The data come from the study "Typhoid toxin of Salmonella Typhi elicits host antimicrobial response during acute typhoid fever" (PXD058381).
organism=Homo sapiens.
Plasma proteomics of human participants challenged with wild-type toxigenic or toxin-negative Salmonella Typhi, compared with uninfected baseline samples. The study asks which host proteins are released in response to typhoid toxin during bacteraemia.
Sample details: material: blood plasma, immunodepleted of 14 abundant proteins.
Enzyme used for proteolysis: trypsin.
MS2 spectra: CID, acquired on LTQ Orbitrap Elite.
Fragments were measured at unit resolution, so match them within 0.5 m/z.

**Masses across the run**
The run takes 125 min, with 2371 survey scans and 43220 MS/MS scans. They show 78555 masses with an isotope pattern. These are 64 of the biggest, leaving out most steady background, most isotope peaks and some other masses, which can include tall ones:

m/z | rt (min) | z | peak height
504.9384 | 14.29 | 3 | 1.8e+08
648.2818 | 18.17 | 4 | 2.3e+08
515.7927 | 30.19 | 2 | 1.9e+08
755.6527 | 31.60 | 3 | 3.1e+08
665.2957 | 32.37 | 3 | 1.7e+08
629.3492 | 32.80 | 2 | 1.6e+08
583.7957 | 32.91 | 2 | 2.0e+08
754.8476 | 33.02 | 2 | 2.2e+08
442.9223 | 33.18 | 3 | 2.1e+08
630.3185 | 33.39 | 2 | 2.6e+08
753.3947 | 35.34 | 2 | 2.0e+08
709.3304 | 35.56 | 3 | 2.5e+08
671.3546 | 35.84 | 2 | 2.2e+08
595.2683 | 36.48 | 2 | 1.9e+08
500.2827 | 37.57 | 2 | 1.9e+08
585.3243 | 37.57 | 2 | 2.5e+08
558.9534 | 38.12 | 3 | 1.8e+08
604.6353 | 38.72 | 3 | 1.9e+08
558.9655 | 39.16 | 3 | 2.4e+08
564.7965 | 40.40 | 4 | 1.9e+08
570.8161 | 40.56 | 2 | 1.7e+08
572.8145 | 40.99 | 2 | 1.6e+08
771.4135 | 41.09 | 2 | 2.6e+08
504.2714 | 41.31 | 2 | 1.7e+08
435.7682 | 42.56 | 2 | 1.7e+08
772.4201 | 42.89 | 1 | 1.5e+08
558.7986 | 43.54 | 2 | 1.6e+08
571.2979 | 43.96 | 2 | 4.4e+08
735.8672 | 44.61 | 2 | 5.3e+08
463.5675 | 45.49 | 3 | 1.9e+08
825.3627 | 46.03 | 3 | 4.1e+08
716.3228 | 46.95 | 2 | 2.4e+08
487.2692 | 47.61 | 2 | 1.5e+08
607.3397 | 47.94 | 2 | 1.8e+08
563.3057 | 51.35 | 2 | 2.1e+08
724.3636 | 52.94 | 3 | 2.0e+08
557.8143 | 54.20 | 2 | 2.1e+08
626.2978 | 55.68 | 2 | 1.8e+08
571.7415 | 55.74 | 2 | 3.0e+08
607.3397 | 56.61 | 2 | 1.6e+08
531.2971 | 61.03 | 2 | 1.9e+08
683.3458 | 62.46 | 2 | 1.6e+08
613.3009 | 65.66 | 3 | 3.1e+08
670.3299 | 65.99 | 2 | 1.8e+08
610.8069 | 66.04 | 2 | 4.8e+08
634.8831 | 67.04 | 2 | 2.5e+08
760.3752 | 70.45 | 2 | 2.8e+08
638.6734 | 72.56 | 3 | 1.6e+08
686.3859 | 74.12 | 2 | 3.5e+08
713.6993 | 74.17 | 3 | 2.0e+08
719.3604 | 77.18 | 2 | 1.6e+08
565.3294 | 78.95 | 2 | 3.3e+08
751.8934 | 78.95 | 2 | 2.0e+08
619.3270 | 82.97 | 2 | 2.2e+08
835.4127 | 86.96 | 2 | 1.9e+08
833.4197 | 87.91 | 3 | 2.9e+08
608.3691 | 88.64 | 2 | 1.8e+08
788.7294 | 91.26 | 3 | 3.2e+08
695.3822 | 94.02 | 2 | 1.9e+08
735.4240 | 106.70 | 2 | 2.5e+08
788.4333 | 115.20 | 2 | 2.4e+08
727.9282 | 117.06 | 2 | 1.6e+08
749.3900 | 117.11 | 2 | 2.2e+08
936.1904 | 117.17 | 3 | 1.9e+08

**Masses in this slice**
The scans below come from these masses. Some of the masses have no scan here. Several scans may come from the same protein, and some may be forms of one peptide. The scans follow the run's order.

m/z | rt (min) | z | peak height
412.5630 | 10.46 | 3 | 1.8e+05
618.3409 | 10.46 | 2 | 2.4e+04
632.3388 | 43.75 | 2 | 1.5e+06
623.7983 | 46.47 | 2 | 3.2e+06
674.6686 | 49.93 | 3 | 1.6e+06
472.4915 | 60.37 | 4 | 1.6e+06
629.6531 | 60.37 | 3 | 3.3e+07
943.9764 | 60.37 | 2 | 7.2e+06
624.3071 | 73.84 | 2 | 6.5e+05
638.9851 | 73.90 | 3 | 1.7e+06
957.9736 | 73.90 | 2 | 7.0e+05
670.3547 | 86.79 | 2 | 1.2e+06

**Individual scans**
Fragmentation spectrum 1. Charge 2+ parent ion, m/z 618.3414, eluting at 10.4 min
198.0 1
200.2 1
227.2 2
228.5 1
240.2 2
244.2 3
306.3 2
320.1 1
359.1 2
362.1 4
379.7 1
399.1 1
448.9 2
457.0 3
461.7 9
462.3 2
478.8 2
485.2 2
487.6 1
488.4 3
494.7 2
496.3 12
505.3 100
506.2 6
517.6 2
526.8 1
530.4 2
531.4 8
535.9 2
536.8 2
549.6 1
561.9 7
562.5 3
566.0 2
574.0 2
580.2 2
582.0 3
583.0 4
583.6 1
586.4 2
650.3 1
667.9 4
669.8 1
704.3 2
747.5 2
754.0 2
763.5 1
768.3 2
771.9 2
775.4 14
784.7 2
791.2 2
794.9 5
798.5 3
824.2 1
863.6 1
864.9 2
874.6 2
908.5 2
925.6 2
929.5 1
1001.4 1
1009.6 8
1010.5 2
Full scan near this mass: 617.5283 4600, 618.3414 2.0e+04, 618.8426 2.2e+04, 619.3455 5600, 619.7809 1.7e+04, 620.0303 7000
Sequences that fit:
  LLPHANEVSQK 99%
From: Apolipoprotein A-IV (APOA4, P06727)
Assigned peaks:
198.0 1 ?
200.2 1 ?
227.2 2 b2
228.5 1 ?
240.2 2 ?
244.2 3 ?
306.3 2 b3-H2O
320.1 1 ?
359.1 2 ?
362.1 4 y3
379.7 1 ?
399.1 1 ?
448.9 2 ?
457.0 3 y8++
461.7 9 y4 or b4
462.3 2 ?
478.8 2 ?
485.2 2 ?
487.6 1 ?
488.4 3 ?
494.7 2 ?
496.3 12 y9-H2O++
505.3 100 y9++
506.2 6 ?
517.6 2 ?
526.8 1 ?
530.4 2 ?
531.4 8 ?
535.9 2 ?
536.8 2 ?
549.6 1 ?
561.9 7 y10++
562.5 3 ?
566.0 2 ?
574.0 2 ?
580.2 2 ?
582.0 3 ?
583.0 4 ?
583.6 1 ?
586.4 2 ?
650.3 1 ?
667.9 4 ?
669.8 1 ?
704.3 2 ?
747.5 2 ?
754.0 2 ?
763.5 1 ?
768.3 2 ?
771.9 2 ?
775.4 14 y7 or b7
784.7 2 ?
791.2 2 ?
794.9 5 ?
798.5 3 ?
824.2 1 ?
863.6 1 ?
864.9 2 ?
874.6 2 b8
908.5 2 ?
925.6 2 ?
929.5 1 ?
1001.4 1 ?
1009.6 8 y9
1010.5 2 y9 M+1

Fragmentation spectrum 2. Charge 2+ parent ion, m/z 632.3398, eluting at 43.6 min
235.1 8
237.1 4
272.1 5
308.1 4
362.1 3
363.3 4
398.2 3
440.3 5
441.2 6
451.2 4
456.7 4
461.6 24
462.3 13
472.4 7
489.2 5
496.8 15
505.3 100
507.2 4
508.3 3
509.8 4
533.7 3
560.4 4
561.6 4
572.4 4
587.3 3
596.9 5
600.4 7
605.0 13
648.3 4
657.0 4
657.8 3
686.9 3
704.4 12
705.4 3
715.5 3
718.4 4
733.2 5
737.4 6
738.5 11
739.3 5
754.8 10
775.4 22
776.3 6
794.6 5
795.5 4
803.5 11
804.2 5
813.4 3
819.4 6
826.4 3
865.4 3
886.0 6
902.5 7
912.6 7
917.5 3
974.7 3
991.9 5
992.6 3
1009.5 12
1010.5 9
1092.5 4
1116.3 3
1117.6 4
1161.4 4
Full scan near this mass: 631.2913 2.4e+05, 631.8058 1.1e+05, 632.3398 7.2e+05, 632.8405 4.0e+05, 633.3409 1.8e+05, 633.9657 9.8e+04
Compared with scan 1, this peptide measures about 28.00 Da heavier. Recurring here: that scan's y9 and y9++. Moved by the same mass: scan 1's b8 to 902.5.
Sequences that fit:
  [+27.9949]-LLPHANEVSQK 85%
From: Apolipoprotein A-IV (APOA4, P06727)
Assigned peaks:
235.1 8 ?
237.1 4 b2-H2O
272.1 5 ?
308.1 4 ?
362.1 3 ?
363.3 4 ?
398.2 3 ?
440.3 5 ?
441.2 6 ?
451.2 4 ?
456.7 4 ?
461.6 24 ?
462.3 13 ?
472.4 7 ?
489.2 5 b4
496.8 15 ?
505.3 100 y9++
507.2 4 ?
508.3 3 ?
509.8 4 ?
533.7 3 ?
560.4 4 b5
561.6 4 ?
572.4 4 y5-H2O
587.3 3 ?
596.9 5 ?
600.4 7 ?
605.0 13 ?
648.3 4 ?
657.0 4 ?
657.8 3 ?
686.9 3 ?
704.4 12 y6
705.4 3 y6 M+1
715.5 3 ?
718.4 4 ?
733.2 5 ?
737.4 6 ?
738.5 11 ?
739.3 5 ?
754.8 10 ?
775.4 22 y7
776.3 6 y7 M+1
794.6 5 ?
795.5 4 ?
803.5 11 b7
804.2 5 ?
813.4 3 ?
819.4 6 ?
826.4 3 ?
865.4 3 ?
886.0 6 ?
902.5 7 b8
912.6 7 y8
917.5 3 ?
974.7 3 ?
991.9 5 ?
992.6 3 y9-NH3
1009.5 12 y9
1010.5 9 y9 M+1
1092.5 4 ?
1116.3 3 ?
1117.6 4 b10
1161.4 4 ?

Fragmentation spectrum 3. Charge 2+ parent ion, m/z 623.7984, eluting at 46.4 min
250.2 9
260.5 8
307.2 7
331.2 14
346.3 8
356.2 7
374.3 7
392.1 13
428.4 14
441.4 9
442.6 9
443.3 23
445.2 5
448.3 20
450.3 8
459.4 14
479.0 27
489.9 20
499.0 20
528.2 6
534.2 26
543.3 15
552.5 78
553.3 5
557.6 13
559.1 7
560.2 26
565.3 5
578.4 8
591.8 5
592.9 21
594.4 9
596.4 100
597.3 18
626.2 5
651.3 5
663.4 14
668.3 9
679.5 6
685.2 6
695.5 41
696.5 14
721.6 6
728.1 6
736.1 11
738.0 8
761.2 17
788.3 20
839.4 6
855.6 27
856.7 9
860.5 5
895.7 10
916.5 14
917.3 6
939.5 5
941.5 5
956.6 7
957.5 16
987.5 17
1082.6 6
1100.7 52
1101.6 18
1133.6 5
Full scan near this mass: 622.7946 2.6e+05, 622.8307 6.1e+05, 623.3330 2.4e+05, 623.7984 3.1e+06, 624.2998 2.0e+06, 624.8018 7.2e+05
Sequences that fit:
  [+27.9949]-DFTC[+57.0215]VHQALK 90%
From: Plasma protease C1 inhibitor (SERPING1, P05155)
Assigned peaks:
250.2 9 ?
260.5 8 y2
307.2 7 ?
331.2 14 y3
346.3 8 ?
356.2 7 ?
374.3 7 b3-H2O
392.1 13 b3
428.4 14 y7++
441.4 9 y4-H2O
442.6 9 ?
443.3 23 ?
445.2 5 ?
448.3 20 ?
450.3 8 ?
459.4 14 y4
479.0 27 y8++
489.9 20 ?
499.0 20 ?
528.2 6 ?
534.2 26 b4-H2O
543.3 15 ?
552.5 78 y9++
553.3 5 ?
557.6 13 ?
559.1 7 ?
560.2 26 ?
565.3 5 ?
578.4 8 ?
591.8 5 ?
592.9 21 ?
594.4 9 ?
596.4 100 y5
597.3 18 y5 M+1
626.2 5 ?
651.3 5 b5
663.4 14 ?
668.3 9 ?
679.5 6 ?
685.2 6 ?
695.5 41 y6
696.5 14 y6 M+1
721.6 6 ?
728.1 6 ?
736.1 11 ?
738.0 8 ?
761.2 17 ?
788.3 20 b6
839.4 6 ?
855.6 27 y7
856.7 9 y7 M+1
860.5 5 ?
895.7 10 ?
916.5 14 b7
917.3 6 ?
939.5 5 y8-NH3
941.5 5 ?
956.6 7 y8
957.5 16 ?
987.5 17 b8
1082.6 6 b9-H2O
1100.7 52 b9
1101.6 18 b9 M+1
1133.6 5 ?

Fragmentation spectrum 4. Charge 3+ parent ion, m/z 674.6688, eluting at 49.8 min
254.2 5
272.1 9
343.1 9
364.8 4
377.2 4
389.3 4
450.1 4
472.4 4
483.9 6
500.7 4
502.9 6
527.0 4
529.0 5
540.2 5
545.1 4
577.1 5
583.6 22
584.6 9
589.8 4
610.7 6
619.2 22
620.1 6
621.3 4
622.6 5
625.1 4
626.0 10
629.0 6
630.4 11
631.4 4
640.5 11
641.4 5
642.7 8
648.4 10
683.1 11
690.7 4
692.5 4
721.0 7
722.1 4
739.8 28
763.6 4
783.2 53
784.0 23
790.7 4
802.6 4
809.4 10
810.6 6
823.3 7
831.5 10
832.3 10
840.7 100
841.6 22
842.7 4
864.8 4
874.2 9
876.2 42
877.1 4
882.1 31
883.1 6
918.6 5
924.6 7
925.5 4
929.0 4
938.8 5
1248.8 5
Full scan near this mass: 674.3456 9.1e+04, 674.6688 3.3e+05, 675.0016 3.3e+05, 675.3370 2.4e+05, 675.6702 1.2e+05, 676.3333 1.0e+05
Sequences that fit:
  [+27.9949]-ENADSLQASLRPHADELK 85%
From: Apolipoprotein A-IV (APOA4, P06727)
Assigned peaks:
254.2 5 b2-H2O
272.1 9 b2
343.1 9 b3
364.8 4 ?
377.2 4 ?
389.3 4 y3
450.1 4 ?
472.4 4 ?
483.9 6 ?
500.7 4 ?
502.9 6 ?
527.0 4 ?
529.0 5 ?
540.2 5 ?
545.1 4 b5
577.1 5 ?
583.6 22 y10++
584.6 9 ?
589.8 4 ?
610.7 6 ?
619.2 22 y11++
620.1 6 ?
621.3 4 ?
622.6 5 ?
625.1 4 ?
626.0 10 b17+++
629.0 6 ?
630.4 11 a6
631.4 4 ?
640.5 11 ?
641.4 5 ?
642.7 8 ?
648.4 10 ?
683.1 11 y12++
690.7 4 ?
692.5 4 ?
721.0 7 ?
722.1 4 ?
739.8 28 y13++
763.6 4 ?
783.2 53 y14++
784.0 23 ?
790.7 4 ?
802.6 4 ?
809.4 10 y7
810.6 6 ?
823.3 7 ?
831.5 10 y15-H2O++
832.3 10 ?
840.7 100 y15++
841.6 22 ?
842.7 4 ?
864.8 4 ?
874.2 9 ?
876.2 42 y16++
877.1 4 ?
882.1 31 b16++
883.1 6 ?
918.6 5 ?
924.6 7 ?
925.5 4 ?
929.0 4 ?
938.8 5 ?
1248.8 5 ?

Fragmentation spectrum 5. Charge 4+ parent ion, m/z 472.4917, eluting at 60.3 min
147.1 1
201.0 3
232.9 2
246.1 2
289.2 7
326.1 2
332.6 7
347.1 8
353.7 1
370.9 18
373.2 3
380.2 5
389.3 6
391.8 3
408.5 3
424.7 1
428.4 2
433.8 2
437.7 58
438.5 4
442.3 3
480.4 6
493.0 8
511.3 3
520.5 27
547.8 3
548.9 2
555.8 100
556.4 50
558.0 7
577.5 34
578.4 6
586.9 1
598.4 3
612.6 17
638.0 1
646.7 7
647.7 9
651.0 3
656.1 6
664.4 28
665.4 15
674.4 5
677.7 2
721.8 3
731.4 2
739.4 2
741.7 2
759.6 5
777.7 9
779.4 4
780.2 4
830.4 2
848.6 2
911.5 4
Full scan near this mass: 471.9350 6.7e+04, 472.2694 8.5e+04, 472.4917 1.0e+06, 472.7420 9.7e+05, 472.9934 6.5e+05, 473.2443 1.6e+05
Sequences that fit:
  HRLEDMEQALSPSVFK 99%
From: Plasma protease C1 inhibitor (SERPING1, P05155)
Assigned peaks:
147.1 1 ?
201.0 3 ?
232.9 2 ?
246.1 2 ?
289.2 7 y5++
326.1 2 ?
332.6 7 ?
347.1 8 ?
353.7 1 ?
370.9 18 b9+++
373.2 3 ?
380.2 5 ?
389.3 6 ?
391.8 3 b6++
408.5 3 ?
424.7 1 ?
428.4 2 ?
433.8 2 ?
437.7 58 b11+++
438.5 4 ?
442.3 3 ?
480.4 6 y4
493.0 8 ?
511.3 3 ?
520.5 27 b8++
547.8 3 ?
548.9 2 ?
555.8 100 b9++
556.4 50 ?
558.0 7 ?
577.5 34 y5
578.4 6 y5 M+1
586.9 1 ?
598.4 3 ?
612.6 17 b10++
638.0 1 ?
646.7 7 ?
647.7 9 ?
651.0 3 ?
656.1 6 b11++
664.4 28 y6
665.4 15 y6 M+1
674.4 5 ?
677.7 2 ?
721.8 3 ?
731.4 2 ?
739.4 2 ?
741.7 2 ?
759.6 5 y7-H2O
777.7 9 y7
779.4 4 ?
780.2 4 ?
830.4 2 ?
848.6 2 y8
911.5 4 b7

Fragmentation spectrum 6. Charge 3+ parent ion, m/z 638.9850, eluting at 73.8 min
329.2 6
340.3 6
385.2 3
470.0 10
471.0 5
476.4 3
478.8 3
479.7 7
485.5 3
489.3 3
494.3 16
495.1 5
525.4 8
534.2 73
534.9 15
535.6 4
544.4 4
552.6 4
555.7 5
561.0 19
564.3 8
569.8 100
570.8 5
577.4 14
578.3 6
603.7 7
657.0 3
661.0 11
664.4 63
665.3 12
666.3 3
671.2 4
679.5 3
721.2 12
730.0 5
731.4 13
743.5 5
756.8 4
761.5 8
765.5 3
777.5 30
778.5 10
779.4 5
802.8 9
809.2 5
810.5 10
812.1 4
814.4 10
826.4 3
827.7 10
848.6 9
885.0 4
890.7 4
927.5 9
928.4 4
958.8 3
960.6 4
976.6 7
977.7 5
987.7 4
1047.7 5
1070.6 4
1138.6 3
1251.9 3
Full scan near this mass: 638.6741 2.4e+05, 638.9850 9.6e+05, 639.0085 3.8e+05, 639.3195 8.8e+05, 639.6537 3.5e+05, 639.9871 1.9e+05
Compared with scan 5, this peptide measures about 28.00 Da heavier. The peaks in common include that scan's y5, y6, y7 and y8. Moved by the same mass, divided by the ion's charge: scan 5's b8++ to 534.2, b9++ to 569.8.
Sequences that fit:
  [+27.9949]-HRLEDMEQALSPSVFK 75%
From: Plasma protease C1 inhibitor (SERPING1, P05155), if the peptide is right
Assigned peaks:
329.2 6 ?
340.3 6 b5++
385.2 3 ?
470.0 10 ?
471.0 5 ?
476.4 3 ?
478.8 3 ?
479.7 7 ?
485.5 3 ?
489.3 3 ?
494.3 16 ?
495.1 5 ?
525.4 8 b8-H2O++
534.2 73 b8++
534.9 15 ?
535.6 4 ?
544.4 4 ?
552.6 4 ?
555.7 5 ?
561.0 19 b9-H2O++
564.3 8 b4
569.8 100 b9++
570.8 5 ?
577.4 14 y5
578.3 6 y5 M+1
603.7 7 ?
657.0 3 ?
661.0 11 b11-H2O++
664.4 63 y6
665.3 12 y6 M+1
666.3 3 ?
671.2 4 ?
679.5 3 b5
721.2 12 ?
730.0 5 ?
731.4 13 ?
743.5 5 ?
756.8 4 ?
761.5 8 ?
765.5 3 ?
777.5 30 y7
778.5 10 y7 M+1
779.4 5 ?
802.8 9 ?
809.2 5 ?
810.5 10 b6
812.1 4 ?
814.4 10 ?
826.4 3 ?
827.7 10 ?
848.6 9 y8
885.0 4 b15++
890.7 4 ?
927.5 9 ?
928.4 4 ?
958.8 3 ?
960.6 4 ?
976.6 7 y9
977.7 5 y9 M+1
987.7 4 ?
1047.7 5 ?
1070.6 4 ?
1138.6 3 b9
1251.9 3 ?

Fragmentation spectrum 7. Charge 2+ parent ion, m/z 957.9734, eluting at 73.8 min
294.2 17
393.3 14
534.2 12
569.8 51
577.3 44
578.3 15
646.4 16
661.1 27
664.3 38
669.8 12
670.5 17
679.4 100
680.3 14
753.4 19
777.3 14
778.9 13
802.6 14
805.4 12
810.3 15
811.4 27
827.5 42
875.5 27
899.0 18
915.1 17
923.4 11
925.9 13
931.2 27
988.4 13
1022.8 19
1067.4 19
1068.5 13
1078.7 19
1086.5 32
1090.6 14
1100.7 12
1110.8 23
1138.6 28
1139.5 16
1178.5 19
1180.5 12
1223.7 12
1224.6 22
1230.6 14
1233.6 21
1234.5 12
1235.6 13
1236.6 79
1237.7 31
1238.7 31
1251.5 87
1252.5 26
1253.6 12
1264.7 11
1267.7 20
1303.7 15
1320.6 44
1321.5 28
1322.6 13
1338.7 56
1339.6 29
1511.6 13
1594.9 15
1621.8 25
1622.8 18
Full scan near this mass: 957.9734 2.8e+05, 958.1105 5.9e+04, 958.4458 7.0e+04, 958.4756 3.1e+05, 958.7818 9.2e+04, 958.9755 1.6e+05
Against scan 5, this peptide measures about 27.99 Da heavier. Shared peaks include that scan's y5, y6 and y7. Shifted by that mass, divided by the ion's charge: scan 5's b8++ to 534.2, b9++ to 569.8, b11++ to 669.8.
Sequences that fit:
  [+27.9949]-HRLEDMEQALSPSVFK 85%
From: Plasma protease C1 inhibitor (SERPING1, P05155)
Assigned peaks:
294.2 17 y2 or a2
393.3 14 y3
534.2 12 b8++
569.8 51 b9++
577.3 44 y5
578.3 15 y5 M+1
646.4 16 y6-H2O
661.1 27 ?
664.3 38 y6
669.8 12 b11++
670.5 17 ?
679.4 100 b5
680.3 14 b5 M+1
753.4 19 ?
777.3 14 y7
778.9 13 ?
802.6 14 ?
805.4 12 ?
810.3 15 b6
811.4 27 b14++
827.5 42 ?
875.5 27 y15++
899.0 18 ?
915.1 17 ?
923.4 11 ?
925.9 13 ?
931.2 27 ?
988.4 13 ?
1022.8 19 ?
1067.4 19 b8
1068.5 13 b8 M+1
1078.7 19 ?
1086.5 32 ?
1090.6 14 ?
1100.7 12 ?
1110.8 23 ?
1138.6 28 b9
1139.5 16 b9 M+1
1178.5 19 ?
1180.5 12 ?
1223.7 12 ?
1224.6 22 ?
1230.6 14 ?
1233.6 21 b10-H2O
1234.5 12 ?
1235.6 13 ?
1236.6 79 y11
1237.7 31 y11 M+1
1238.7 31 ?
1251.5 87 b10
1252.5 26 b10 M+1
1253.6 12 ?
1264.7 11 ?
1267.7 20 ?
1303.7 15 ?
1320.6 44 b11-H2O
1321.5 28 b11-H2O M+1
1322.6 13 ?
1338.7 56 b11
1339.6 29 b11 M+1
1511.6 13 ?
1594.9 15 ?
1621.8 25 b14
1622.8 18 b14 M+1

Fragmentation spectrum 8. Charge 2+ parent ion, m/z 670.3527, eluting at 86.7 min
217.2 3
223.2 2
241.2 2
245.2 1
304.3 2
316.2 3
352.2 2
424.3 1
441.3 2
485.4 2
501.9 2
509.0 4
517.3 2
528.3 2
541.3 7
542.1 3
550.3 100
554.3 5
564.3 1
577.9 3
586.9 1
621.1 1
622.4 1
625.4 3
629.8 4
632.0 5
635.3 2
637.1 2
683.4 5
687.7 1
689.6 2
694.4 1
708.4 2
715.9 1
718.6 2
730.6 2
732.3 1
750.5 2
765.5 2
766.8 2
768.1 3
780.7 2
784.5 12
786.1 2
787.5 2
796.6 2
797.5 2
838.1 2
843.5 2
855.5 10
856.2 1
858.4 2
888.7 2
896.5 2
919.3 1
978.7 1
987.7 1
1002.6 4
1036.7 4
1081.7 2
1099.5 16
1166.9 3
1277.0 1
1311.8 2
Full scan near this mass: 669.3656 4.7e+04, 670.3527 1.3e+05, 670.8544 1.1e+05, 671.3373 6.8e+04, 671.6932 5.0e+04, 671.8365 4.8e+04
Sequences that fit:
  [+27.9949]-LVPFATELHER 80%
From: Apolipoprotein A-IV (APOA4, P06727), if the peptide is right
Assigned peaks:
217.2 3 ?
223.2 2 ?
241.2 2 ?
245.2 1 ?
304.3 2 y2
316.2 3 ?
352.2 2 ?
424.3 1 ?
441.3 2 y3
485.4 2 b4
501.9 2 ?
509.0 4 ?
517.3 2 ?
528.3 2 ?
541.3 7 y9-H2O++
542.1 3 ?
550.3 100 y9++
554.3 5 y4
564.3 1 ?
577.9 3 ?
586.9 1 ?
621.1 1 ?
622.4 1 ?
625.4 3 ?
629.8 4 ?
632.0 5 ?
635.3 2 ?
637.1 2 ?
683.4 5 y5
687.7 1 ?
689.6 2 ?
694.4 1 ?
708.4 2 ?
715.9 1 ?
718.6 2 ?
730.6 2 ?
732.3 1 ?
750.5 2 ?
765.5 2 ?
766.8 2 ?
768.1 3 ?
780.7 2 ?
784.5 12 y6
786.1 2 ?
787.5 2 ?
796.6 2 ?
797.5 2 ?
838.1 2 ?
843.5 2 ?
855.5 10 y7
856.2 1 ?
858.4 2 ?
888.7 2 ?
896.5 2 ?
919.3 1 ?
978.7 1 ?
987.7 1 ?
1002.6 4 y8
1036.7 4 b9
1081.7 2 y9-H2O
1099.5 16 y9
1166.9 3 ?
1277.0 1 ?
1311.8 2 ?

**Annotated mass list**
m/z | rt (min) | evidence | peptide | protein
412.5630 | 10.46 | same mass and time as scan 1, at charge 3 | LLPHANEVSQK | APOA4
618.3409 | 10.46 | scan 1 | LLPHANEVSQK | APOA4
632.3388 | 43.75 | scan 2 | [+27.9949]-LLPHANEVSQK | APOA4
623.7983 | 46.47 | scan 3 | [+27.9949]-DFTC[+57.0215]VHQALK | SERPING1
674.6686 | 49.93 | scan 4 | [+27.9949]-ENADSLQASLRPHADELK | APOA4
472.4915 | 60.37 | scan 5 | HRLEDMEQALSPSVFK | SERPING1
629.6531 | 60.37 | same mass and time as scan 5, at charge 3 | HRLEDMEQALSPSVFK | SERPING1
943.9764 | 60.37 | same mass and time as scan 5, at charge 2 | HRLEDMEQALSPSVFK | SERPING1
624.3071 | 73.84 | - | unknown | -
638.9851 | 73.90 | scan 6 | [+27.9949]-HRLEDMEQALSPSVFK (uncertain) | SERPING1, if the peptide is right
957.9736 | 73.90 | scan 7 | [+27.9949]-HRLEDMEQALSPSVFK | SERPING1
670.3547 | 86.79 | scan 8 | [+27.9949]-LVPFATELHER (uncertain) | APOA4, if the peptide is right

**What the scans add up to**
- Scans 1, 2 and 4: 2 peptides of Apolipoprotein A-IV (APOA4, P06727). These scans cover residues 113-123 and 170-187 of its 396 residues. Scan 8 may belong here too.
- Scans 3, 5 and 7: 2 peptides of Plasma protease C1 inhibitor (SERPING1, P05155). These scans cover residues 202-211 and 365-380 of its 500 residues. Scan 6 may belong here too.